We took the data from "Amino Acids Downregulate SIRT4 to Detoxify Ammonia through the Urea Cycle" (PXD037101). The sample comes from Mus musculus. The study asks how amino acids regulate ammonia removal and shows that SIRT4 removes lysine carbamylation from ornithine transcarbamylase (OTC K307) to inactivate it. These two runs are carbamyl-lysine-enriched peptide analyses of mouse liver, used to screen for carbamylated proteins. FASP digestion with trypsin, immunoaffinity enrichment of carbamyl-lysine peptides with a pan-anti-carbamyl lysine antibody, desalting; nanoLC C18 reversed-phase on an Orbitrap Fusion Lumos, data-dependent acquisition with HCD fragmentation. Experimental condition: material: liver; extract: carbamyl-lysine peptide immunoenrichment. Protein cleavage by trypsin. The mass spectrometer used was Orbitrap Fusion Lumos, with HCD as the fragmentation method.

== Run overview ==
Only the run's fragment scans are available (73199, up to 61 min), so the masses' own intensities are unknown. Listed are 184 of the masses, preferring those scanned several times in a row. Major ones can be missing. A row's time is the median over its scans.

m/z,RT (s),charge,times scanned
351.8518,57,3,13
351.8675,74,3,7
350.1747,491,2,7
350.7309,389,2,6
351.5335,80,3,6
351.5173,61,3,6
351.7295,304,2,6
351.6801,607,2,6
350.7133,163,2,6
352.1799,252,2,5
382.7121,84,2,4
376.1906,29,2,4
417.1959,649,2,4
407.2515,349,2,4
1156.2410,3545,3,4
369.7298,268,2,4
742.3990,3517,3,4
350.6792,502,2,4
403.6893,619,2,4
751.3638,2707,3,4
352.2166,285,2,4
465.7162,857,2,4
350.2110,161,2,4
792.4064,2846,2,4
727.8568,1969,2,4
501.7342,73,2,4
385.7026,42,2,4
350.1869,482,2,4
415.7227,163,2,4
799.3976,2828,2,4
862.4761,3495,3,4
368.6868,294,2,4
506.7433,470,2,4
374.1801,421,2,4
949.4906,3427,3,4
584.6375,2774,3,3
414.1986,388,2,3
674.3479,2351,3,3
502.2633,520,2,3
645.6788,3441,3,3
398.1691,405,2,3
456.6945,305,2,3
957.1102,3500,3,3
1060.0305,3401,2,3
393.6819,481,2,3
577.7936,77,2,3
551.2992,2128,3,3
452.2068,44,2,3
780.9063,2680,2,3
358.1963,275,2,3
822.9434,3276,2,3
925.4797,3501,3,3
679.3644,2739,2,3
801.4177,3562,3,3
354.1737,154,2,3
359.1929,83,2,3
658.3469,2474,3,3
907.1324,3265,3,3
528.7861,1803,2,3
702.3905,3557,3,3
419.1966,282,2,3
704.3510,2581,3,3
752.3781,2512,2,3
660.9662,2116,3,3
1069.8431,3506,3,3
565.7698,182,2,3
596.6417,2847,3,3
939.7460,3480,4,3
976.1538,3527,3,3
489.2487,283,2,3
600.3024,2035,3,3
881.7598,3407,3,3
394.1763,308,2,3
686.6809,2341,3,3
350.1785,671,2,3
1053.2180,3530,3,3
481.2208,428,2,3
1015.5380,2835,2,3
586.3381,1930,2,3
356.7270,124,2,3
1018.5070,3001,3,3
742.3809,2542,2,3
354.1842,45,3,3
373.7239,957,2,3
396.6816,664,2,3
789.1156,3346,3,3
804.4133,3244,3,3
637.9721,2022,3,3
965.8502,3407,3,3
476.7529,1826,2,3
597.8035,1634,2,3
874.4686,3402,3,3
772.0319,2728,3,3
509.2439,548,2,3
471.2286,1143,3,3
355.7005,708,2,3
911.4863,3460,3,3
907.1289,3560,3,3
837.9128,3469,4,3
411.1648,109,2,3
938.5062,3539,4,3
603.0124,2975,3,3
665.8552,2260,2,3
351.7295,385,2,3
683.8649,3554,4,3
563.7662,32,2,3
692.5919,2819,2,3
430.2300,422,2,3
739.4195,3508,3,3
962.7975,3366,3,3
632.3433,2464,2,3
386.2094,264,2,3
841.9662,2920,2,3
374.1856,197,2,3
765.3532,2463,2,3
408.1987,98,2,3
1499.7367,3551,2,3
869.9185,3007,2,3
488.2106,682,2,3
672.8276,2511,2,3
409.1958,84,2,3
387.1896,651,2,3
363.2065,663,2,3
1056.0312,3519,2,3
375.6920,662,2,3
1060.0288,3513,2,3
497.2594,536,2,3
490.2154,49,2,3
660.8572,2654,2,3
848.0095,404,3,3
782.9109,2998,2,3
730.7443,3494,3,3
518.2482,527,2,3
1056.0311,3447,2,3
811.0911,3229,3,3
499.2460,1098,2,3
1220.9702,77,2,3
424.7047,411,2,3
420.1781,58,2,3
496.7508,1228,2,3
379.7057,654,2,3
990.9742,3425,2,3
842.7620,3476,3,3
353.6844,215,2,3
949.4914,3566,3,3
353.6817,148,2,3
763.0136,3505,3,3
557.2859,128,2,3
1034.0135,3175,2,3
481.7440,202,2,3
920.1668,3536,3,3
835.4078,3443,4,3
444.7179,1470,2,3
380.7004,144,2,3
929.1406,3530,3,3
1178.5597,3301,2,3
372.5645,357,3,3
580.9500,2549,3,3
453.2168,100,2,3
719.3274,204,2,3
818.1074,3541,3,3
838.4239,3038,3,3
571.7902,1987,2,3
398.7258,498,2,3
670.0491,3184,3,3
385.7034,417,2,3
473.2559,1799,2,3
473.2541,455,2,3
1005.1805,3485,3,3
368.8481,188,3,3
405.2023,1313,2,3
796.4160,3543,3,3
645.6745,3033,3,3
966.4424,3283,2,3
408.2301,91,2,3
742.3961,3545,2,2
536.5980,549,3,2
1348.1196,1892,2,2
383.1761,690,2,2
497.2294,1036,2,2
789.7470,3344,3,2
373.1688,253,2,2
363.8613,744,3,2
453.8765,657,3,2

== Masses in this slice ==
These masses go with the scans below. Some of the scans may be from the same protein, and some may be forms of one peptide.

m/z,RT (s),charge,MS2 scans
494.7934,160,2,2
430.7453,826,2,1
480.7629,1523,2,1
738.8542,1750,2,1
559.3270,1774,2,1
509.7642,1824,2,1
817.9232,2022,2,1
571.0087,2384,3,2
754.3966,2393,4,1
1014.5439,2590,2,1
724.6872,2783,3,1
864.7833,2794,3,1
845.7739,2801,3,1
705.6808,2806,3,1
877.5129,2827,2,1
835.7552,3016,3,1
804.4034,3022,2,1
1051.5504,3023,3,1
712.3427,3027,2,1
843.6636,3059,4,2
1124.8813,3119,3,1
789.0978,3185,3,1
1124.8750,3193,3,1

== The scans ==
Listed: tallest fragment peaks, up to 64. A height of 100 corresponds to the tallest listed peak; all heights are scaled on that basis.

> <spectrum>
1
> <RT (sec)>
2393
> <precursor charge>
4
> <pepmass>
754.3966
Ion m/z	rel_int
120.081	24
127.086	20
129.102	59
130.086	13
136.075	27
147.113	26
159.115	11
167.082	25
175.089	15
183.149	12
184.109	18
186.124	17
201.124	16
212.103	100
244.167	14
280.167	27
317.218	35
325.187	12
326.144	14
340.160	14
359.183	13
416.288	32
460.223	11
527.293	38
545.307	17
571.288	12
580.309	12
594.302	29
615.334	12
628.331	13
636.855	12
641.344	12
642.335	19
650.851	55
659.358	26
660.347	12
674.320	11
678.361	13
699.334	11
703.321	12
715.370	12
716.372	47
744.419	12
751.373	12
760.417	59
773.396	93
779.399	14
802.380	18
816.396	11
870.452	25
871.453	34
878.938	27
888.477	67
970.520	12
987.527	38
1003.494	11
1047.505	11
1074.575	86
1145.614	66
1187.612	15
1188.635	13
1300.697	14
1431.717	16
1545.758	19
Explained peaks: y_1 +K 147.113; y_3 +GL 317.218; y_3++ 159.115; y_4 +V 416.288; y_7 +TNE 760.417; y_8 +Q 888.477; y_9 +V 987.527; y_10 +S 1074.575; y_11 +A 1145.614; b_4 460.223; b_6 +EN 703.321; b_7 +V 802.380; b_10 +K(cam)TV 1187.612; b_10++ 594.302; b_11 +L 1300.697; b_11++ 650.851; b_12 +M 1431.717; b_12++ 716.372; b_13 +N 1545.758; b_13++ 773.396; b_15++ +PN 878.938; y_1-H2O 129.102; y_1-NH3 130.086; y_6-NH3 642.335; y_8-H2O 870.452; y_8-NH3 871.453; y_9-NH3 970.520; y_13-NH3++ 678.361; a_2 175.089; NP-CO internal 184.109; TV internal 201.124; NP internal 212.103; PNI internal 325.187; NPN internal 326.144
Match: AMKEENVK(cam)TVLMNPNIASVQTNEVGLK
Confidence: 70%
Runners-up: none in contention
Source protein: Carbamoyl-phosphate synthase [ammonia], mitochondrial (Cps1, Q8C196), if the peptide is right

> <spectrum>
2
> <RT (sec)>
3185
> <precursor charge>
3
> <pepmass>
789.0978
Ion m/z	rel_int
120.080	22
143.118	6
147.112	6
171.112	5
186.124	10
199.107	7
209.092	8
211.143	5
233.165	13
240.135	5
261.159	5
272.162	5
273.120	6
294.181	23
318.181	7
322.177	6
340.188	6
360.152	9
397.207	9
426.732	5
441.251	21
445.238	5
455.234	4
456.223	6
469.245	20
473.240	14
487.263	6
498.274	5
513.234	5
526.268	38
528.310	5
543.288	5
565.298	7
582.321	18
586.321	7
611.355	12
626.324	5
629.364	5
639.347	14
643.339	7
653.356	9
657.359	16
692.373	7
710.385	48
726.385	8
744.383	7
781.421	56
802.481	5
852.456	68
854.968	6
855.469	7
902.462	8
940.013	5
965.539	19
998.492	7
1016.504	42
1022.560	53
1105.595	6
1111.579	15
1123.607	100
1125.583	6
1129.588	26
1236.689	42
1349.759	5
Explained peaks: y_1 +K 147.112; y_3 +SY 397.207; y_3++ 199.107; y_4 +K(cam) 582.321; y_5 +A 653.356; y_6 +G 710.385; y_7 +A 781.421; y_8 +A 852.456; y_8++ 426.732; y_9 +L 965.539; y_10 +G 1022.560; y_11 +T 1123.607; y_12 +I 1236.689; y_13 +I 1349.759; y_17++ 854.968; y_19++ +GI 940.013; b_3 +EPL 340.188; b_4 +F 487.263; b_6 +GI 657.359; b_7 +S 744.383; b_9 +TG 902.462; b_10 +N 1016.504; b_11 +I 1129.588; y_4-NH3 565.298; y_5-H2O++ 318.181; y_6-H2O 692.373; y_11-H2O 1105.595; b_2-H2O 209.092; b_3-H2O 322.177; b_4-H2O 469.245; b_5-H2O 526.268; b_6-H2O 639.347; b_7-H2O 726.385; b_10-H2O 998.492; b_11-H2O 1111.579; a_6 629.364; GI-CO internal 143.118; GI internal 171.112; PL internal 211.143; LF-CO internal 233.165; LF internal 261.159; ITG internal 272.162; TGN internal 273.120; STGN internal 360.152; imm F 120.080; y_17++ M+1 855.469
Match: EPLFGISTGNIITGLAAGAK(cam)SYK
Confidence: 90%
Runners-up: none in contention
Source protein: Carbamoyl-phosphate synthase [ammonia], mitochondrial (Cps1, Q8C196)

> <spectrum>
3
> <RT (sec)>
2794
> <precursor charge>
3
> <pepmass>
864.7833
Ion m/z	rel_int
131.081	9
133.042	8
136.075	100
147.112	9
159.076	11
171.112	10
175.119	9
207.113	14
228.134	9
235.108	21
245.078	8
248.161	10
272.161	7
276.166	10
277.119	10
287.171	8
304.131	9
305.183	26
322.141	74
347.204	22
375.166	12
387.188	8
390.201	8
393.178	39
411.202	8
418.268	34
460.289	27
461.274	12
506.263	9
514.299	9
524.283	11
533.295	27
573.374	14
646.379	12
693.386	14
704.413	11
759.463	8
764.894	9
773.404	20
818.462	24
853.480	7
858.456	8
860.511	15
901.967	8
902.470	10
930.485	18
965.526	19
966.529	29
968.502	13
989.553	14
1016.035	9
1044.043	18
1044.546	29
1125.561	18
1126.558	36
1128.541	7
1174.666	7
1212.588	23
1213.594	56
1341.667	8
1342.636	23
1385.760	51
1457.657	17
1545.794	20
Explained peaks: y_1 +K 147.112; y_2 +T 248.161; y_3 +G 305.183; y_4 +L 418.268; y_5 +D 533.295; y_6 +I 646.379; y_7 +L 759.463; y_8 +T 860.511; y_9 +E 989.553; y_10 +K(cam) 1174.666; y_12 +PN 1385.760; y_12++ 693.386; y_13 +C(cam) 1545.794; y_13++ 773.404; y_15++ +GI 858.456; y_16++ +S 901.967; y_17++ +G 930.485; y_20++ +GGL 1044.043; b_2 +SA 159.076; b_3 +Y 322.141; b_4 +A 393.178; b_5 +L 506.263; y_3-H2O 287.171; y_13-NH3++ 764.894; b_3-H2O 304.131; b_4-H2O 375.166; a_2 131.081; LG internal 171.112; AY-CO internal 207.113; LGG internal 228.134; AY internal 235.108; LGT internal 272.161; DLGT internal 387.188; imm C(cam) 133.042; imm Y 136.075; y_16++ M+1 902.470; y_20++ M+1 1044.546
Match: SAYALGGLGSGIC(cam)PNK(cam)ETLIDLGTK
Confidence: 90%
Runners-up: none in contention
Source protein: Carbamoyl-phosphate synthase [ammonia], mitochondrial (Cps1, Q8C196)

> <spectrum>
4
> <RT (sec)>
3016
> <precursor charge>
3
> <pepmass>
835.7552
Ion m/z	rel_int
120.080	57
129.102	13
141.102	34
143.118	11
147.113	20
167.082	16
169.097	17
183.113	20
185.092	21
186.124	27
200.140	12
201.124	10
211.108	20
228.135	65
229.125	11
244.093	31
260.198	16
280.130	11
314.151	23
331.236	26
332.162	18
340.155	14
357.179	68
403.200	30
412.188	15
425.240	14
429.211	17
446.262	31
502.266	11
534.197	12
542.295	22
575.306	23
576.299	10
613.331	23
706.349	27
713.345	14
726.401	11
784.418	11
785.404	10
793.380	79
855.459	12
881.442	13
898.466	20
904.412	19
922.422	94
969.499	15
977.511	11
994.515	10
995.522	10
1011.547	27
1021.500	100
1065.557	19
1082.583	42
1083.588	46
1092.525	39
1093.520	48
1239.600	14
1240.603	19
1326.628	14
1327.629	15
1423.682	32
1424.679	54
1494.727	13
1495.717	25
Explained peaks: y_1 +K 147.113; y_2 +L 260.198; y_3 +A 331.236; y_4 +D 446.262; y_5 +E 575.306; y_6 +M 706.349; y_7 +S 793.380; y_8 +E 922.422; y_9 +V 1021.500; y_10 +A 1092.525; y_11 +F 1239.600; y_12 +S 1326.628; y_13 +P 1423.682; y_14 +A 1494.727; b_2 +LN 228.135; b_3 +E 357.179; b_6 +INE 713.345; b_7 +K(cam) 898.466; b_8 +I 1011.547; b_9 +A 1082.583; y_1-H2O 129.102; y_8-H2O 904.412; b_2-NH3 211.108; b_3-NH3 340.155; b_7-NH3 881.442; b_8-NH3 994.515; b_9-NH3 1065.557; a_2 200.140; AP-CO internal 141.102; PS-H2O internal 167.082; AP internal 169.097; PS internal 185.092; NE internal 244.093; PSF-H2O internal 314.151; PSF internal 332.162; APSF internal 403.200; NEK(cam) internal 429.211; PSFAV internal 502.266; INEK(cam) internal 542.295; imm F 120.080; b_8-NH3 M+1 995.522; b_9 M+1 1083.588; y_10 M+1 1093.520; y_11 M+1 1240.603; y_12 M+1 1327.629; y_13 M+1 1424.679
Match: LNEINEK(cam)IAPSFAVESMEDALK
Confidence: 90%
Runners-up: none in contention
Source protein: Carbamoyl-phosphate synthase [ammonia], mitochondrial (Cps1, Q8C196)

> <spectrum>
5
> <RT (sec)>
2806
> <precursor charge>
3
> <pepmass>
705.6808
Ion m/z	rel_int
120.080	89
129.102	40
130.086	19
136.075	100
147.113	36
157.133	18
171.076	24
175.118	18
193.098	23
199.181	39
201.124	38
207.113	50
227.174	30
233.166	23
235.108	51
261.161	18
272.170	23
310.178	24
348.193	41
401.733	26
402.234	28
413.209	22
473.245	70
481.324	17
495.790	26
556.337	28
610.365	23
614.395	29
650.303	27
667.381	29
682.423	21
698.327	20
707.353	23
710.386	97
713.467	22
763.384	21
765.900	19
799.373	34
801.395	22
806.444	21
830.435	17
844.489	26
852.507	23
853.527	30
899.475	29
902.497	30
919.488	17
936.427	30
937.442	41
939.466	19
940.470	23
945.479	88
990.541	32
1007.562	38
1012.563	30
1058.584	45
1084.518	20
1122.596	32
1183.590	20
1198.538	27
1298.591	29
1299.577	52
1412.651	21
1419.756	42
Explained peaks: y_1 +R 175.118; y_2 +P 272.170; y_5 +TKI 614.395; y_6 +V 713.467; y_8 +YM 1007.562; y_9 +D 1122.596; y_12 +PSL 1419.756; y_12++ 710.386; y_8-NH3 990.541; y_13-H2O++ 765.900; b_2-H2O 171.076; imm F 120.080; imm Y 136.075
Match: TSAC(cam)FEPSLDYMVTKIPR
Confidence: 90%
Runners-up: none in contention
Source protein: Carbamoyl-phosphate synthase [ammonia], mitochondrial (Cps1, Q8C196)

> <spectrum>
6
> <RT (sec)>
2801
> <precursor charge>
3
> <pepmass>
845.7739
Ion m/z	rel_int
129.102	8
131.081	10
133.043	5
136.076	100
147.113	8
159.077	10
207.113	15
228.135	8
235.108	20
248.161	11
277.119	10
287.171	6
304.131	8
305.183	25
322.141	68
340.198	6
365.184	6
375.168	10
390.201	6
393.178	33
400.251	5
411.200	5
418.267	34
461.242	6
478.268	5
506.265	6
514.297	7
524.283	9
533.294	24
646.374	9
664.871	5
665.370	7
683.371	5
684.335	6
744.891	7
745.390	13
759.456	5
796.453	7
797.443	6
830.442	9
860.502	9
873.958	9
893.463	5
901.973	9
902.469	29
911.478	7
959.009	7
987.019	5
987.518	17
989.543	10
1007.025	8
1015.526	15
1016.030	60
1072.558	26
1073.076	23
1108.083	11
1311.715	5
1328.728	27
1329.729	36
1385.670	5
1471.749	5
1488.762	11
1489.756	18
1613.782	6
Compared with scan 3, this peptide measures about 57.03 Da lighter. The peaks in common include scan 3's y_2, y_3, y_4, y_5, y_6, y_7, y_8 and y_9. Shifted by that mass, divided by the ion's charge: that scan's y_12 to 1328.728, y_12++ to 664.871, y_13 to 1488.762, y_13++ to 744.891, y_17++ to 901.973.
Explained peaks: y_1 +K 147.113; y_2 +T 248.161; y_3 +G 305.183; y_4 +L 418.267; y_5 +D 533.294; y_6 +I 646.374; y_7 +L 759.456; y_8 +T 860.502; y_9 +E 989.543; y_12 +PNK 1328.728; y_12++ 664.871; y_13 +C(cam) 1488.762; y_13++ 744.891; y_17++ 901.973; y_19++ +GL 987.019; y_20++ +G 1015.526; b_2 +SA 159.077; b_3 +Y 322.141; b_4 +A 393.178; b_5 +L 506.265; y_1-H2O 129.102; y_3-H2O 287.171; y_4-H2O 400.251; y_12-NH3 1311.715; y_13-NH3 1471.749; y_17-NH3++ 893.463; y_20-NH3++ 1007.025; b_3-H2O 304.131; b_4-H2O 375.168; a_2 131.081; a_4 365.184; a_5 478.268; AY-CO internal 207.113; LGG internal 228.135; AY internal 235.108; PNK internal 340.198; PNKETL internal 683.371; imm C(cam) 133.043; imm Y 136.076; y_12++ M+1 665.370; y_13++ M+1 745.390; y_12 M+1 1329.729; y_13 M+1 1489.756
Match: SAYALGGLGSGIC(cam)PNKETLIDLGTK
Confidence: 99%
Runners-up: none in contention
Source protein: Carbamoyl-phosphate synthase [ammonia], mitochondrial (Cps1, Q8C196)

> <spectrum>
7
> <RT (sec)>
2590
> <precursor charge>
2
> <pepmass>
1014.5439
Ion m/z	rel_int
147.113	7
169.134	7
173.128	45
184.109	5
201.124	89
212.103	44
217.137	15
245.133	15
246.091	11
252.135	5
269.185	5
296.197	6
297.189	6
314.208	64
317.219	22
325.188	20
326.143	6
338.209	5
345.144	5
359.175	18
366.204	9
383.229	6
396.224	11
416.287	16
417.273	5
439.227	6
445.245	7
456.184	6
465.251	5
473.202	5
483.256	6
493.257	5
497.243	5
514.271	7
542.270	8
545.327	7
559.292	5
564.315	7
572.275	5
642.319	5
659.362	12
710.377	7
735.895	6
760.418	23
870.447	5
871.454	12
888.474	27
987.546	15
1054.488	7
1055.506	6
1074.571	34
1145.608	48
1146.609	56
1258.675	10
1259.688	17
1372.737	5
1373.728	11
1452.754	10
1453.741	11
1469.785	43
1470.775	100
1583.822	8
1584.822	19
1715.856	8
Explained peaks: y_1 +K 147.113; y_3 +GL 317.219; y_4 +V 416.287; y_5 +E 545.327; y_6 +N 659.362; y_7 +T 760.418; y_8 +Q 888.474; y_9 +V 987.546; y_10 +S 1074.571; y_11 +A 1145.608; y_13 +NI 1372.737; y_14 +P 1469.785; y_15 +N 1583.822; b_2 +TV 201.124; b_3 +L 314.208; b_4 +M 445.245; b_5 +N 559.292; y_8-NH3 871.454; y_11-H2O++ 564.315; y_14-NH3 1452.754; b_3-H2O 296.197; b_5-NH3 542.270; a_2 173.128; NP-CO internal 184.109; NP internal 212.103; LM-CO internal 217.137; LM internal 245.133; MN internal 246.091; PNI internal 325.188; NPN internal 326.143; LMN internal 359.175; PNIA internal 396.224; NPNI internal 439.227; PNIAS internal 483.256; y_11 M+1 1146.609
Match: TVLMNPNIASVQTNEVGLK
Confidence: 99%
Runners-up: none in contention
Source protein: Carbamoyl-phosphate synthase [ammonia], mitochondrial (Cps1, Q8C196)

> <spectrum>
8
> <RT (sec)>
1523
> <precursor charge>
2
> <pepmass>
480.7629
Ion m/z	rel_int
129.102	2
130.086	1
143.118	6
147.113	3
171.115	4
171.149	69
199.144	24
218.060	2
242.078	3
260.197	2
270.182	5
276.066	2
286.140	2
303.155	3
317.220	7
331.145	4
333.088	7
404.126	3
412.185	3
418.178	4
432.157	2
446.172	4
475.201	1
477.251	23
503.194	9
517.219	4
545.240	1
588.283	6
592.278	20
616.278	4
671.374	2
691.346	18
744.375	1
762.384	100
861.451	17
Explained peaks: y_1 +K 147.113; y_2 +I 260.197; y_3 +G 317.220; y_4 +C(cam) 477.251; y_5 +D 592.278; y_6 +V 691.346; y_7 +A 762.384; y_8 +V 861.451; b_2 +VV 199.144; b_3 +A 270.182; y_1-H2O 129.102; y_1-NH3 130.086; y_7-H2O 744.375; a_2 171.149; VA-CO internal 143.118; VA internal 171.115; C(cam)G internal 218.060; DC(cam) internal 276.066; AVD internal 286.140; C(cam)GI internal 331.145; DC(cam)G internal 333.088; VDC(cam)G internal 432.157; AVDC(cam) internal 446.172
Match: VVAVDC(cam)GIK
Confidence: 99%
Runners-up: none in contention
Source protein: Carbamoyl-phosphate synthase [ammonia], mitochondrial (Cps1, Q8C196)

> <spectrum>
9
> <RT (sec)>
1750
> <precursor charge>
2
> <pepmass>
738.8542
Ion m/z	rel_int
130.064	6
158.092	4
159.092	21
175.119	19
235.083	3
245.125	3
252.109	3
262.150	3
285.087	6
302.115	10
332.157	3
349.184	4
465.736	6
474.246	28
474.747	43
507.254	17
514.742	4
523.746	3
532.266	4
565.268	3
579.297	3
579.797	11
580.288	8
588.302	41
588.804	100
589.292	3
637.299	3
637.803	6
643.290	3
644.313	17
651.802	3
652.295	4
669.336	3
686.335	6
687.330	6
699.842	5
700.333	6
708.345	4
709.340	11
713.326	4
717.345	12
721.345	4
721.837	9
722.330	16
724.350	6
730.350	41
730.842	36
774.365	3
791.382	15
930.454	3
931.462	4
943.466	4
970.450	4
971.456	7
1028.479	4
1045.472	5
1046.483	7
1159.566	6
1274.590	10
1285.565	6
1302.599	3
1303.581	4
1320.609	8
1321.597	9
Explained peaks: y_1 +R 175.119; y_2 +S 262.150; y_3 +S 349.184; y_5 +GT 507.254; y_6 +H 644.313; y_7 +F 791.382; y_8++ +R 474.246; y_10++ +LD 588.302; b_2 +WD 302.115; b_5 +LDR 686.335; b_7 +FH 970.450; b_11 1302.599; b_11++ 651.802; y_1-NH3 158.092; y_2-NH3 245.125; y_3-NH3 332.157; y_7-NH3 774.365; y_8-NH3 930.454; y_8-NH3++ 465.736; y_9-NH3 1045.472; y_10-H2O++ 579.297; y_10-NH3++ 579.797; y_11-NH3++ 637.299; b_11-NH3 1285.565; b_11-NH3++ 643.290; a_11 1274.590; parent-NH3++ 730.350; imm W 159.092
Match: WDLDRFHGTSSR
Confidence: 99%
Runners-up: none in contention
Source protein: Carbamoyl-phosphate synthase [ammonia], mitochondrial (Cps1, Q8C196)

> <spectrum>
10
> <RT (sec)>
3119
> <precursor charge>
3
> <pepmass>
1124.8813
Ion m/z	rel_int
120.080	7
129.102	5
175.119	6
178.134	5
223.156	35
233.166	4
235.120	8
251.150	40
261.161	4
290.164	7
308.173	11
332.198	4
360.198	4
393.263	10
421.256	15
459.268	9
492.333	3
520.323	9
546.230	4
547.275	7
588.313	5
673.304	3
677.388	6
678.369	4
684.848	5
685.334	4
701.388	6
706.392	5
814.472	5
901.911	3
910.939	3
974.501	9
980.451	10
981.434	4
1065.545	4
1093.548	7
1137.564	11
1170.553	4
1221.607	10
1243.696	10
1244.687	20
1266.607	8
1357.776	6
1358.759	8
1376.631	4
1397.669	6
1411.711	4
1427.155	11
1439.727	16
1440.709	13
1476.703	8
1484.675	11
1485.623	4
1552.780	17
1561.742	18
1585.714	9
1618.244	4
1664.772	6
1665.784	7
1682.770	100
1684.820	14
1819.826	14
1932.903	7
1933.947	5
Explained peaks: y_1 +R 175.119; y_3 +NA 360.198; y_4 +V 459.268; y_5 +E 588.313; y_6 +I 701.388; y_7 +I 814.472; y_8 +C(cam) 974.501; y_9 +Y 1137.564; y_10 +E 1266.607; y_11 +M 1397.669; y_12 +S 1484.675; y_13 +T 1585.714; y_14 +P 1682.770; y_15 +H 1819.826; y_16 +L 1932.903; b_2 +HL 251.150; b_3 +G 308.173; b_4 +I 421.256; b_5 +V 520.323; b_7 +GE 706.392; b_9 +C(cam)N 980.451; b_10 +I 1093.548; b_10++ 547.275; b_11 +Q 1221.607; b_12++ +F 684.848; b_13 +A 1439.727; b_14 +L 1552.780; y_14-H2O 1664.772; y_14-NH3 1665.784; y_15-NH3++ 901.911; b_3-H2O 290.164; a_2 223.156; a_4 393.263; a_10 1065.545; a_13 1411.711; HP internal 235.120; FAL internal 332.198; imm F 120.080
Match: HLGIVGEC(cam)NIQFALHPTSMEYC(cam)IIEVNAR as its M+1 isotope
Confidence: 65%
Runners-up: HLGIVGEC(cam)NIQ(deam)FALHPTSMEYC(cam)IIEVNAR (prob. 5%)
A deamidated peptide is hard to tell from a heavier isotope of the unmodified one.
Source protein: Carbamoyl-phosphate synthase [ammonia], mitochondrial (Cps1, Q8C196), if the peptide is right

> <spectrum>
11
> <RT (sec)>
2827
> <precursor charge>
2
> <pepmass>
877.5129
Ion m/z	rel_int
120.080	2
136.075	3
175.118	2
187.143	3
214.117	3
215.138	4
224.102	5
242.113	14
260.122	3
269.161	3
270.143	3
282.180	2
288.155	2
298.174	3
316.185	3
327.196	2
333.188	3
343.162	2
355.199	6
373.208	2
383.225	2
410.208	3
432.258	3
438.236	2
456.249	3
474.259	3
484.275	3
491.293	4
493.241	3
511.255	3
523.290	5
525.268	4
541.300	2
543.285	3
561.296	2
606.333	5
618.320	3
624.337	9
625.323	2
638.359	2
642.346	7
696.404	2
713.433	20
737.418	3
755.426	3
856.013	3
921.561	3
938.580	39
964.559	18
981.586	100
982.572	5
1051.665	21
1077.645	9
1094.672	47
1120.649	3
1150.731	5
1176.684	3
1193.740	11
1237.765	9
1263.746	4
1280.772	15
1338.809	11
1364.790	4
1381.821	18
Explained peaks: y_1 +R 175.118; y_3 +AS 333.188; y_4 +V 432.258; y_7 +PAL 713.433; y_9 +PK(carb) 981.586; y_9++ 491.293; y_10 +L 1094.672; y_11 +V 1193.740; y_12 +S 1280.772; y_13 +T 1381.821; b_3 +GTT 260.122; b_4 +I 373.208; b_5 +T 474.259; y_7-NH3 696.404; y_9-NH3 964.559; y_10-NH3 1077.645; y_12-NH3 1263.746; y_13-NH3 1364.790; b_3-H2O 242.113; b_4-H2O 355.199; b_5-H2O 456.249; b_6-H2O 543.285; b_7-H2O 642.346; b_8-H2O 755.426; b_11-H2O 1120.649; TI-CO internal 187.143; TI internal 215.138; PK(carb) internal 269.161; TSV-H2O internal 270.143; PAL internal 282.180; TSV internal 288.155
Match: GTTITSVLPK(carb)PALVASR
Confidence: 90%
Runners-up: none in contention
Source protein: Carbamoyl-phosphate synthase [ammonia], mitochondrial (Cps1, Q8C196)

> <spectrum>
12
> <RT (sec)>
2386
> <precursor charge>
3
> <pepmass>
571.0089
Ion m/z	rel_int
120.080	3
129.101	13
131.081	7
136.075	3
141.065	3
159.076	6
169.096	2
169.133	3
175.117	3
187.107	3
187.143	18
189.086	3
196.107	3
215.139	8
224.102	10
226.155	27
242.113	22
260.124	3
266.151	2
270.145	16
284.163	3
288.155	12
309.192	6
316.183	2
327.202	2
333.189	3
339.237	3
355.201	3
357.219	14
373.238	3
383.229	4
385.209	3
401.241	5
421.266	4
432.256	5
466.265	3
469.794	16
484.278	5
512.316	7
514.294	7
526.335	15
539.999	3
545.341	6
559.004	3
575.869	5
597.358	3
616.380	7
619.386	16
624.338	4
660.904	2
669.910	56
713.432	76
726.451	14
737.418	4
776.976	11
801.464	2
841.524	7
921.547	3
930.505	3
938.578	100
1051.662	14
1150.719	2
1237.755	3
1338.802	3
Relative to scan 11, this peptide measures about 43.01 Da lighter. The peaks in common include scan 11's b_3, y_1, y_3, y_4 and y_7. Moved by the same mass, divided by the ion's charge: scan 11's y_9 to 938.578, y_9++ to 469.794, y_10 to 1051.662, y_11 to 1150.719, y_12 to 1237.755.
Explained peaks: y_1 +R 175.117; y_3 +AS 333.189; y_4 +V 432.256; y_5 +L 545.341; y_6 +A 616.380; y_7 +P 713.432; y_7++ 357.219; y_8 +K 841.524; y_8++ 421.266; y_9 +P 938.578; y_9++ 469.794; y_10 +L 1051.662; y_10++ 526.335; y_11 +V 1150.719; y_11++ 575.869; y_12 +S 1237.755; y_12++ 619.386; y_13 +T 1338.802; y_13++ 669.910; y_14++ +I 726.451; y_15++ +T 776.976; b_2 +GT 159.076; b_3 +T 260.124; y_9-NH3 921.547; y_13-H2O++ 660.904; b_2-H2O 141.065; b_3-H2O 242.113; b_4-H2O 355.201; a_2 131.081; PA internal 169.096; SV internal 187.107; TI-CO internal 187.143; TS internal 189.086; TI internal 215.139; PK internal 226.155; TSV-H2O internal 270.145; TSV internal 288.155; LPK internal 339.237; ITSV internal 401.241
Match: GTTITSVLPKPALVASR
Confidence: 99%
Runners-up: none in contention
Source protein: Carbamoyl-phosphate synthase [ammonia], mitochondrial (Cps1, Q8C196)

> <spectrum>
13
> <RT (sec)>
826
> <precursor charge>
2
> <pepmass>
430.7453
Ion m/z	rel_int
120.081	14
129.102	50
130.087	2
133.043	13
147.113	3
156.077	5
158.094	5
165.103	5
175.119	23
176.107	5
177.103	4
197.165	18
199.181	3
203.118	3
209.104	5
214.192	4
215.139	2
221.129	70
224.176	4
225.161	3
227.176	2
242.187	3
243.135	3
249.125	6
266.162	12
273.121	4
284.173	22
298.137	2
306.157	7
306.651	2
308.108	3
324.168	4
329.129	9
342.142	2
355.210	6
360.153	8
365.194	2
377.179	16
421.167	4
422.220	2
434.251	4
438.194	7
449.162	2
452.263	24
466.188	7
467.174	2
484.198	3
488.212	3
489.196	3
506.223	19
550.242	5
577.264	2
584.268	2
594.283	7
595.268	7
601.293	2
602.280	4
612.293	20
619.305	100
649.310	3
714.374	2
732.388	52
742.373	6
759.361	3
Explained peaks: y_1 +R 175.119; y_3 +SD 377.179; y_4 +E 506.223; y_5 +L 619.305; y_6 +I 732.388; b_2 +KI 242.187; y_1-NH3 158.094; y_2-NH3 273.121; y_3-NH3 360.153; y_4-H2O 488.212; y_4-NH3 489.196; y_5-H2O 601.293; y_5-NH3 602.280; y_6-H2O 714.374; b_2-H2O 224.176; b_2-NH3 225.161; a_2 214.192
Match: KILESDR
Confidence: 99%
Runners-up: none in contention
Source protein: Carbamoyl-phosphate synthase [ammonia], mitochondrial (Cps1, Q8C196)
Likely also present: TFC(cam)PAHK (2+), giving y_1 147.113; b_2 249.125; y_2 284.173; y_3 355.210; y_4 452.263; y_5 612.293; y_6 759.361

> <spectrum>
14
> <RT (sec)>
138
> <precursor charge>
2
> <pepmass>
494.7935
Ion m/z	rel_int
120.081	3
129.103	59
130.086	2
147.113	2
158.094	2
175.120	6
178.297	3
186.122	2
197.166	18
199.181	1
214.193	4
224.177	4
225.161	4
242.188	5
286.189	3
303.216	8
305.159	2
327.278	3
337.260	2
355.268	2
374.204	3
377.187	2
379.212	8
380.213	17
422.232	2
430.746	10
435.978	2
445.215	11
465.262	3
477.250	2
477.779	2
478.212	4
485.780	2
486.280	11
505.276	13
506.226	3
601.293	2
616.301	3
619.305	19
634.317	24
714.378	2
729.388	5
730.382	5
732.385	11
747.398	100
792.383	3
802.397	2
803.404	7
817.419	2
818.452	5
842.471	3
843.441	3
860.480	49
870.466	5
Against scan 13, this peptide measures about 128.10 Da heavier. The peaks in common include scan 13's b_2. Shifted by that mass: that scan's y_1 to 303.216 (y_2 here), y_3 to 505.276 (y_4 here), y_4 to 634.317 (y_5 here), y_5 to 747.398 (y_6 here), y_6 to 860.480 (y_7 here).
Explained peaks: y_1 +K 147.113; y_2 +R 303.216; y_4 +SD 505.276; y_5 +E 634.317; y_6 +L 747.398; y_6++ 374.204; y_7 +I 860.480; y_7++ 430.746; b_2 +KI 242.188; b_3 +L 355.268; b_7 842.471; y_1-H2O 129.103; y_1-NH3 130.086; y_2-NH3 286.189; y_5-H2O 616.301; y_6-H2O 729.388; y_6-NH3 730.382; y_7-NH3 843.441; y_7-NH3++ 422.232; b_2-H2O 224.177; b_2-NH3 225.161; b_3-H2O 337.260; a_2 214.193; a_3 327.278; parent-H2O++ 485.780; parent-NH3++ 486.280
Match: KILESDRK
Confidence: 99%
Runners-up: none in contention
Source protein: Carbamoyl-phosphate synthase [ammonia], mitochondrial (Cps1, Q8C196)

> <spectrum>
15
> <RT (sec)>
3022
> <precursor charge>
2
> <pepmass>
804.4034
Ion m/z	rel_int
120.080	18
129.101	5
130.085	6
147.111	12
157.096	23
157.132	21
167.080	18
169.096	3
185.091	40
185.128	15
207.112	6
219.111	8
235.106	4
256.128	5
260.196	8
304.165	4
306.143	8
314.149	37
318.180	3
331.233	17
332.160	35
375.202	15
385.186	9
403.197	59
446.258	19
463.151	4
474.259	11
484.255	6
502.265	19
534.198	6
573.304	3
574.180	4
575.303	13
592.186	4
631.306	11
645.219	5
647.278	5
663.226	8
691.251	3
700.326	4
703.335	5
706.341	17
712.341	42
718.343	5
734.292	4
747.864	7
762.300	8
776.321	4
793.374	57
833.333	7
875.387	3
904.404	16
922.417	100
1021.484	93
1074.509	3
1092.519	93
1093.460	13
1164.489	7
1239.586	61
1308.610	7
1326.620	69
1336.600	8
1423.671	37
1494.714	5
Compared with scan 4, the neutral mass is about 897.45 Da lighter. The peaks in common include scan 4's y_7, y_8, y_9, y_10, y_11, y_12, y_13 and y_14. Shifted by that mass: that scan's b_9 to 185.128 (b_2 here).
Explained peaks: y_1 +K 147.111; y_2 +L 260.196; y_3 +A 331.233; y_4 +D 446.258; y_5 +E 575.303; y_6 +M 706.341; y_7 +S 793.374; y_8 +E 922.417; y_9 +V 1021.484; y_10 +A 1092.519; y_11 +F 1239.586; y_12 +S 1326.620; y_13 +P 1423.671; y_13++ 712.341; y_14 +A 1494.714; y_14++ 747.864; b_2 +IA 185.128; y_1-H2O 129.101; y_1-NH3 130.085; y_8-H2O 904.404; y_10-H2O 1074.509; y_12-H2O 1308.610; y_13-H2O++ 703.335; a_2 157.132; PS-CO internal 157.096; PS-H2O internal 167.080; AP internal 169.096; PS internal 185.091; SF-CO internal 207.112; FA internal 219.111; SF internal 235.106; APS internal 256.128; SFA internal 306.143; PSF-H2O internal 314.149; FAV internal 318.180; PSF internal 332.160; APSF internal 403.197; SMED internal 463.151; PSFAV internal 502.265; PSFAVE internal 631.306; imm F 120.080
Match: IAPSFAVESMEDALK
Confidence: 99%
Runners-up: none in contention
Source protein: Carbamoyl-phosphate synthase [ammonia], mitochondrial (Cps1, Q8C196)

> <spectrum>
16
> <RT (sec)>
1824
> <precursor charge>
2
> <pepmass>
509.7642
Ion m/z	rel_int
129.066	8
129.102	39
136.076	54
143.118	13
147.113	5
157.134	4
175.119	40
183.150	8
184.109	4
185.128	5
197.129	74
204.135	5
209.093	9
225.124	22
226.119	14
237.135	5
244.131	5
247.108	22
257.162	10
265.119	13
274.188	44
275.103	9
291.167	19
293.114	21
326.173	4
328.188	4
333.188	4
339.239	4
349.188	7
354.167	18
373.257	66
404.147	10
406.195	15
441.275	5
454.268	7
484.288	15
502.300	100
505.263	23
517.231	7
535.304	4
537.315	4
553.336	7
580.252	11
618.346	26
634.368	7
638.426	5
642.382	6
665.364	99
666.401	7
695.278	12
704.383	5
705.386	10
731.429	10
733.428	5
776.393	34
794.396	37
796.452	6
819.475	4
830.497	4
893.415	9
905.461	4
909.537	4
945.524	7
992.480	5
Explained peaks: y_1 +R 175.119; y_2 +V 274.188; y_3 +V 373.257; y_4 +E 502.300; y_5 +Y 665.364; y_5++ 333.188; b_2 +E(-h2o)I 225.124; b_3 +E 354.167; b_4 +Y 517.231; y_2-NH3 257.162; y_4-H2O 484.288; y_6-H2O 776.393; a_2 197.129; a_3 326.173; EY-CO internal 265.119; EY-H2O internal 275.103; EY internal 293.114; EVV internal 328.188; imm Y 136.076
Match: E(-h2o)IEYEVVR
Confidence: 75%
Runners-up: EIE(-h2o)YEVVR (prob. 10%)
The site of the modification is ambiguous.
Source protein: Carbamoyl-phosphate synthase [ammonia], mitochondrial (Cps1, Q8C196) (or a close relative)

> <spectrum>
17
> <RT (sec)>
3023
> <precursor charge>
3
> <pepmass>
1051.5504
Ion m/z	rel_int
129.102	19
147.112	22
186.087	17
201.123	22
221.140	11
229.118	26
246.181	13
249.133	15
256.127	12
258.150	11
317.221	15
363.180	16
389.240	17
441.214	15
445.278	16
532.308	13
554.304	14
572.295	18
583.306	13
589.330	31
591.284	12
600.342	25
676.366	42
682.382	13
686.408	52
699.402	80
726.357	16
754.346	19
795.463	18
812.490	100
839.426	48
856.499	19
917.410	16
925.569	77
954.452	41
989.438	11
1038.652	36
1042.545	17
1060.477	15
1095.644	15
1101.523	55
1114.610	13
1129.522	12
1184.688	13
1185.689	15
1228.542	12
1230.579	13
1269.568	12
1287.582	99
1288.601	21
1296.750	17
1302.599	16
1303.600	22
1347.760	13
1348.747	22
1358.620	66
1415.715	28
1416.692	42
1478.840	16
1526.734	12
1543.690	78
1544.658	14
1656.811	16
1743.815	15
Explained peaks: y_1 +K 147.112; y_2 +V 246.181; y_3 +A 317.221; y_4 +Q 445.278; y_5 +S 532.308; y_6 +G 589.330; y_7 +S 676.366; y_8 +Y 839.426; y_9 +D 954.452; y_10 +F 1101.523; y_11 +E 1230.579; y_12 +G 1287.582; y_13 +A 1358.620; y_15 +GQ 1543.690; y_17 +SI 1743.815; b_2 +VE 229.118; b_5 +VSK(cam) 600.342; b_6 +V 699.402; b_7 +L 812.490; b_8 +I 925.569; b_9 +L 1038.652; b_13 1296.750; y_1-H2O 129.102; y_5-NH3++ 258.150; y_6-NH3 572.295; y_12-H2O 1269.568; b_5-NH3 583.306; b_6-NH3 682.382; b_7-NH3 795.463; b_15-H2O 1478.840; a_2 201.123; GQ internal 186.087
Match: VEVSK(cam)VLILGSGGLSIGQAGEFDYSGSQAVK
Confidence: 70%
Runners-up: none in contention
Source protein: Carbamoyl-phosphate synthase [ammonia], mitochondrial (Cps1, Q8C196), if the peptide is right

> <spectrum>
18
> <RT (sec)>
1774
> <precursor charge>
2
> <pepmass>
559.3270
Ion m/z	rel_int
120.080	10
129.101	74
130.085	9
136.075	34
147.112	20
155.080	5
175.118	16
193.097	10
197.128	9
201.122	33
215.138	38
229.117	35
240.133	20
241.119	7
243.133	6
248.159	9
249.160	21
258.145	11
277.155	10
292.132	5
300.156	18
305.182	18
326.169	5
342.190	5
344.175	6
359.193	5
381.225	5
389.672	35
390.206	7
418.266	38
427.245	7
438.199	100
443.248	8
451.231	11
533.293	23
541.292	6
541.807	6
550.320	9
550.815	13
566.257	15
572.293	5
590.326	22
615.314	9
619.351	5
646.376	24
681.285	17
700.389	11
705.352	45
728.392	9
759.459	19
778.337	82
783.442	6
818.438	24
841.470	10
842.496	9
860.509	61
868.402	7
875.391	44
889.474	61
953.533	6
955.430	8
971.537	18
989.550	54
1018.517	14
Relative to scan 6, this peptide measures about 1417.66 Da lighter. The peaks in common include scan 6's y_2, y_3, y_4, y_5, y_6, y_7, y_8 and y_9.
Explained peaks: y_1 +K 147.112; y_2 +T 248.159; y_3 +G 305.182; y_4 +L 418.266; y_5 +D 533.293; y_6 +I 646.376; y_7 +L 759.459; y_8 +T 860.509; y_9 +E 989.550; b_2 +KE 258.145; b_3 +T 359.193; b_6 +LID 700.389; b_9 +LGT 971.537; y_1-H2O 129.101; y_1-NH3 130.085; y_8-H2O 842.496; b_2-H2O 240.133; b_2-NH3 241.119; b_9-H2O 953.533; parent-H2O++ 550.320; parent-NH3++ 550.815; TLID internal 443.248
Match: KETLIDLGTK
Confidence: 99%
Runners-up: none in contention
Source protein: Carbamoyl-phosphate synthase [ammonia], mitochondrial (Cps1, Q8C196)

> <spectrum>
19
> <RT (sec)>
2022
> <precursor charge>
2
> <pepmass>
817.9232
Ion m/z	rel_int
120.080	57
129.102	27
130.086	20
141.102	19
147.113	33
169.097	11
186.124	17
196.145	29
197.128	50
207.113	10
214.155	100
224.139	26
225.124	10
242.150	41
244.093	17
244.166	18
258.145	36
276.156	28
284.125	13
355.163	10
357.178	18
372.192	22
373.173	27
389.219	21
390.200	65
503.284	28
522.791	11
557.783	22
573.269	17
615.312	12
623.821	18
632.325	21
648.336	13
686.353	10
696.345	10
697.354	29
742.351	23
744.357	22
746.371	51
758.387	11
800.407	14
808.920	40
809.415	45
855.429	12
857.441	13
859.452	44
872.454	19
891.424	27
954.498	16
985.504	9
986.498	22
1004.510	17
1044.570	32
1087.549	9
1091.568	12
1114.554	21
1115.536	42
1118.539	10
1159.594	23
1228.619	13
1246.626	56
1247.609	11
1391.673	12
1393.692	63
Explained peaks: y_1 +K 147.113; y_2 +E 276.156; y_3 +N 390.200; y_4 +I 503.284; y_5 +E 632.325; y_6 +N 746.371; y_7 +L 859.452; y_8 +K(cam) 1044.570; y_8++ 522.791; y_9 +D 1159.594; y_10 +S 1246.626; y_10++ 623.821; y_11 +F 1393.692; y_11++ 697.354; b_2 +QL 242.150; b_3 +F 389.219; y_1-H2O 129.102; y_1-NH3 130.086; y_2-H2O 258.145; y_3-NH3 373.173; y_10-NH3++ 615.312; b_2-H2O 224.139; b_2-NH3 225.124; b_3-NH3 372.192; b_5-H2O 573.269; b_6-H2O 758.387; b_7-NH3 872.454; b_8-H2O 985.504; b_8-NH3 986.498; b_9-H2O 1114.554; b_9-NH3 1115.536; b_9-H2O++ 557.783; b_10-NH3 1228.619; a_2 214.155; parent-H2O++ 808.920; parent-NH3++ 809.415; NE internal 244.093; LNE internal 357.178; imm F 120.080
Match: QLFSDK(cam)LNEINEK
Confidence: 90%
Runners-up: none in contention
Source protein: Carbamoyl-phosphate synthase [ammonia], mitochondrial (Cps1, Q8C196)

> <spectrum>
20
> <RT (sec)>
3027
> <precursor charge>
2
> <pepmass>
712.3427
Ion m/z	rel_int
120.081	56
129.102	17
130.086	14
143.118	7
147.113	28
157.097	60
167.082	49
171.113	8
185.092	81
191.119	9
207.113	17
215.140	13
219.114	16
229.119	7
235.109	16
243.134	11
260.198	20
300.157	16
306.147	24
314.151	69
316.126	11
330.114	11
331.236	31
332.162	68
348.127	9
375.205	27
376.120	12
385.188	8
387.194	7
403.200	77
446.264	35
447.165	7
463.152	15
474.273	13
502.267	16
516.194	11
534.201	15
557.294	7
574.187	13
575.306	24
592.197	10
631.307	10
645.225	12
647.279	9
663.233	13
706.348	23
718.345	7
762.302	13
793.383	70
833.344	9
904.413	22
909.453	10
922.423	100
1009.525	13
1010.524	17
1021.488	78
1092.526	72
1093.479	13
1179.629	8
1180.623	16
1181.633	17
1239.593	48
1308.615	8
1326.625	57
Against scan 15, this peptide measures about 184.12 Da lighter. Shared peaks include that scan's y_5, y_6, y_7, y_8, y_9, y_10, y_11 and y_12.
Explained peaks: y_1 +K 147.113; y_2 +L 260.198; y_3 +A 331.236; y_4 +D 446.264; y_5 +E 575.306; y_6 +M 706.348; y_7 +S 793.383; y_8 +E 922.423; y_9 +V 1021.488; y_10 +A 1092.526; y_11 +F 1239.593; y_12 +S 1326.625; b_2 +PS 185.092; b_3 +F 332.162; b_4 +A 403.200; b_5 +V 502.267; b_6 +E 631.307; b_7 +S 718.345; y_1-H2O 129.102; y_1-NH3 130.086; y_5-H2O 557.294; y_8-H2O 904.413; y_12-H2O 1308.615; b_2-H2O 167.082; b_3-H2O 314.151; b_4-H2O 385.188; a_2 157.097; a_4 375.205; a_5 474.273; AV-CO internal 143.118; AV internal 171.113; FA-CO internal 191.119; SF-CO internal 207.113; FA internal 219.114; VE internal 229.119; SF internal 235.109; AVE internal 300.157; SFA internal 306.147; MED internal 376.120; SMED internal 463.152; imm F 120.081
Match: PSFAVESMEDALK
Confidence: 99%
Runners-up: none in contention
Source protein: Carbamoyl-phosphate synthase [ammonia], mitochondrial (Cps1, Q8C196)

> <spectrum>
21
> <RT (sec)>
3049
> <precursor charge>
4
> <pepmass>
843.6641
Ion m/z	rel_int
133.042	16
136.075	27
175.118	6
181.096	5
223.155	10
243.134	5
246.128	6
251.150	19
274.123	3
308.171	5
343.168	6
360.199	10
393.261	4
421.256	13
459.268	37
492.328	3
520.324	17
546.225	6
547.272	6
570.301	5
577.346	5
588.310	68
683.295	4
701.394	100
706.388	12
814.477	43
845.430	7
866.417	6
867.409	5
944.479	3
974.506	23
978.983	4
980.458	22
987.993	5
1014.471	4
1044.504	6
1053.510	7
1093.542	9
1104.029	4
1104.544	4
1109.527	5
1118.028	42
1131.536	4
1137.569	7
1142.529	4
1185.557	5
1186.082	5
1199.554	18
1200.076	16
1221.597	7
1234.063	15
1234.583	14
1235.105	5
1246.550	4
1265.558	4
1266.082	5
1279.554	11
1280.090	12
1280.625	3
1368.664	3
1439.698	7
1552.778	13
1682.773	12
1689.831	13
Explained peaks: y_1 +R 175.118; y_3 +NA 360.199; y_4 +V 459.268; y_5 +E 588.310; y_6 +I 701.394; y_7 +I 814.477; y_8 +C(cam) 974.506; y_9 +Y 1137.569; y_14 1682.773; b_2 +HL 251.150; b_3 +G 308.171; b_4 +I 421.256; b_5 +V 520.324; b_6 +G 577.346; b_7 +E 706.388; b_8 +C(cam) 866.417; b_9 +N 980.458; b_10 +I 1093.542; b_10++ 547.272; b_11 +Q 1221.597; b_12 +F 1368.664; b_13 +A 1439.698; b_14 +L 1552.778; b_15 +H 1689.831; b_15++ 845.430; b_17++ +PT 944.479; b_18++ +S 987.993; b_19++ +M 1053.510; b_20++ +E 1118.028; b_21++ +Y 1199.554; y_3-NH3 343.168; y_5-H2O 570.301; y_19-NH3++ 1131.536; b_18-H2O++ 978.983; b_19-H2O++ 1044.504; b_20-NH3++ 1109.527; a_2 223.155; a_4 393.261; a_5 492.328; IE internal 243.134; C(cam)I-CO internal 246.128; C(cam)I internal 274.123; PTSME internal 546.225; imm C(cam) 133.042; imm Y 136.075
Match: HLGIVGEC(cam)NIQFALHPTSMEYC(cam)IIEVNAR
Confidence: 99%
Runners-up: none in contention
Source protein: Carbamoyl-phosphate synthase [ammonia], mitochondrial (Cps1, Q8C196)

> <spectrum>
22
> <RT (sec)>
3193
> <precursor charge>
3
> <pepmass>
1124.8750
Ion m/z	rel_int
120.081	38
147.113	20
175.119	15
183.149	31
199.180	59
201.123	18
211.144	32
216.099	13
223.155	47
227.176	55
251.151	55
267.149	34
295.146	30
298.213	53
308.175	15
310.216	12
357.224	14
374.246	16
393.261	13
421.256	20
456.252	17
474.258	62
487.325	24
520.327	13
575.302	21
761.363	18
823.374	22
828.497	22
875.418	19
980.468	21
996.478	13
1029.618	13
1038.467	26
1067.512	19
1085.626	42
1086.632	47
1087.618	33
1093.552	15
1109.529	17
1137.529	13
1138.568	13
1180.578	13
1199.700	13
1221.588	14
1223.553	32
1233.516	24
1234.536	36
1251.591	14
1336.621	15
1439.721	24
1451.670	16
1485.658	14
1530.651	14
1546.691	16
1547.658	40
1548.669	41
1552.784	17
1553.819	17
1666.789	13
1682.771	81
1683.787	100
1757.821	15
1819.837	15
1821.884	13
Explained peaks: y_1 +R 175.119; y_5++ 295.146; y_9 1138.568; y_12 +SME 1485.658; y_14 +PT 1683.787; b_2 +HL 251.151; b_3 +G 308.175; b_4 +I 421.256; b_5 +V 520.327; b_9 980.468; b_10 +I 1093.552; b_11 +Q 1221.588; b_13 +FA 1439.721; b_14 +L 1552.784; y_18-H2O++ 1067.512; b_20-NH3++ 1109.529; a_2 223.155; a_4 393.261; imm F 120.081
Match: HLGIVGEC(cam)NIQFALHPTSMEYC(cam)IIEVN(deam)AR
Confidence: 50%
Runners-up: none in contention
Source protein: Carbamoyl-phosphate synthase [ammonia], mitochondrial (Cps1, Q8C196), if the peptide is right

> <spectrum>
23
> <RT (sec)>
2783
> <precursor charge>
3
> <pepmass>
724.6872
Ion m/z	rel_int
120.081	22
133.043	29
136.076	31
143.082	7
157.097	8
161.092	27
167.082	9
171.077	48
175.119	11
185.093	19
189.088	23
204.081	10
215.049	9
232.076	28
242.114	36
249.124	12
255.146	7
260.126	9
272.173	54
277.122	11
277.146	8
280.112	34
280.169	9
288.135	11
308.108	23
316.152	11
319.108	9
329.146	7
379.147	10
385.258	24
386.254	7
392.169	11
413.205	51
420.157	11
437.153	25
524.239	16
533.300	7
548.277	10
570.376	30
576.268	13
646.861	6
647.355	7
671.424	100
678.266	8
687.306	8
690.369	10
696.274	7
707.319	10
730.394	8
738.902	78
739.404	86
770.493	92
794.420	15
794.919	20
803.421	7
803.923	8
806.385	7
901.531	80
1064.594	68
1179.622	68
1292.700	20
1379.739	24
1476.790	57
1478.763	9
Against scan 5, the neutral mass is about 57.02 Da heavier. The peaks in common include that scan's y_1 and y_2. Shifted by that mass: that scan's y_5 to 671.424, y_6 to 770.493, y_8 to 1064.594, y_9 to 1179.622, y_12 to 1476.790.
Explained peaks: y_1 +R 175.119; y_2 +P 272.173; y_3 +I 385.258; y_4 +K(cam) 570.376; y_5 +T 671.424; y_6 +V 770.493; y_7 +M 901.531; y_8 +Y 1064.594; y_9 +D 1179.622; y_10 +L 1292.700; y_10++ 646.861; y_11 +S 1379.739; y_11++ 690.369; y_12 +P 1476.790; y_12++ 738.902; y_13++ +E 803.421; b_2 +TS 189.088; b_3 +A 260.126; b_4 +C(cam) 420.157; b_6 +FE 696.274; y_2-NH3 255.146; y_12-NH3++ 730.394; y_13-H2O++ 794.420; y_13-NH3++ 794.919; b_2-H2O 171.077; b_3-H2O 242.114; b_6-H2O 678.266; a_2 161.092; PS-CO internal 157.097; PS-H2O internal 167.082; PS internal 185.093; AC(cam)-CO internal 204.081; AC(cam) internal 232.076; FE-CO internal 249.124; FE internal 277.122; C(cam)F-CO internal 280.112; C(cam)F internal 308.108; SLD internal 316.152; SAC(cam) internal 319.108; AC(cam)F internal 379.147; PSLD internal 413.205; C(cam)FE internal 437.153; PSLDY internal 576.268; imm F 120.081; imm C(cam) 133.043; imm Y 136.076; y_12++ M+1 739.404; y_13++ M+1 803.923
Match: TSAC(cam)FEPSLDYMVTK(cam)IPR
Confidence: 90%
Runners-up: none in contention
Source protein: Carbamoyl-phosphate synthase [ammonia], mitochondrial (Cps1, Q8C196)

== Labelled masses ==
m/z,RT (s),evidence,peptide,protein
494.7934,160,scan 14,KILESDRK,Cps1
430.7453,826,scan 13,KILESDR,Cps1
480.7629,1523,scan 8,VVAVDC(cam)GIK,Cps1
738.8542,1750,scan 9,WDLDRFHGTSSR,Cps1
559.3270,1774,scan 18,KETLIDLGTK,Cps1
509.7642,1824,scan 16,E(-h2o)IEYEVVR (site uncertain),Cps1 (or a close relative)
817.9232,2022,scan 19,QLFSDK(cam)LNEINEK,Cps1
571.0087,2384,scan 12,GTTITSVLPKPALVASR,Cps1
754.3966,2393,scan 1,AMKEENVK(cam)TVLMNPNIASVQTNEVGLK (uncertain),"Cps1, if the peptide is right"
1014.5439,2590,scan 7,TVLMNPNIASVQTNEVGLK,Cps1
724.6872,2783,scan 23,TSAC(cam)FEPSLDYMVTK(cam)IPR,Cps1
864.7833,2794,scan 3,SAYALGGLGSGIC(cam)PNK(cam)ETLIDLGTK,Cps1
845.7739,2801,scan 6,SAYALGGLGSGIC(cam)PNKETLIDLGTK,Cps1
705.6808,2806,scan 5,TSAC(cam)FEPSLDYMVTKIPR,Cps1
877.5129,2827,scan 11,GTTITSVLPK(carb)PALVASR,Cps1
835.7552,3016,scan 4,LNEINEK(cam)IAPSFAVESMEDALK,Cps1
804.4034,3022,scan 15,IAPSFAVESMEDALK,Cps1
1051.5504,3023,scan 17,VEVSK(cam)VLILGSGGLSIGQAGEFDYSGSQAVK (uncertain),"Cps1, if the peptide is right"
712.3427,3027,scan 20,PSFAVESMEDALK,Cps1
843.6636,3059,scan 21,HLGIVGEC(cam)NIQFALHPTSMEYC(cam)IIEVNAR,Cps1
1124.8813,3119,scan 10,HLGIVGEC(cam)NIQFALHPTSMEYC(cam)IIEVNAR as its M+1 isotope (uncertain),"Cps1, if the peptide is right"
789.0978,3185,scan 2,EPLFGISTGNIITGLAAGAK(cam)SYK,Cps1
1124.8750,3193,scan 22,HLGIVGEC(cam)NIQFALHPTSMEYC(cam)IIEVN(deam)AR (only a guess),"Cps1, if the peptide is right"

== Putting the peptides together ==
- Scans 2, 3, 4, 5, 6, 7, 8, 9, 11, 12, 13, 14, 15, 16, 18, 19, 20, 21 and 23: 16 peptides of Carbamoyl-phosphate synthase [ammonia], mitochondrial (Cps1, Q8C196). These scans cover residues 220-228, 280-310, 403-419, 459-477, 548-575, 588-612, 631-638, 690-718 and 758-787 of its 1500 residues. 1 of the peptides could also come from a close relative. Scans 1, 10, 17 and 22 may belong here too.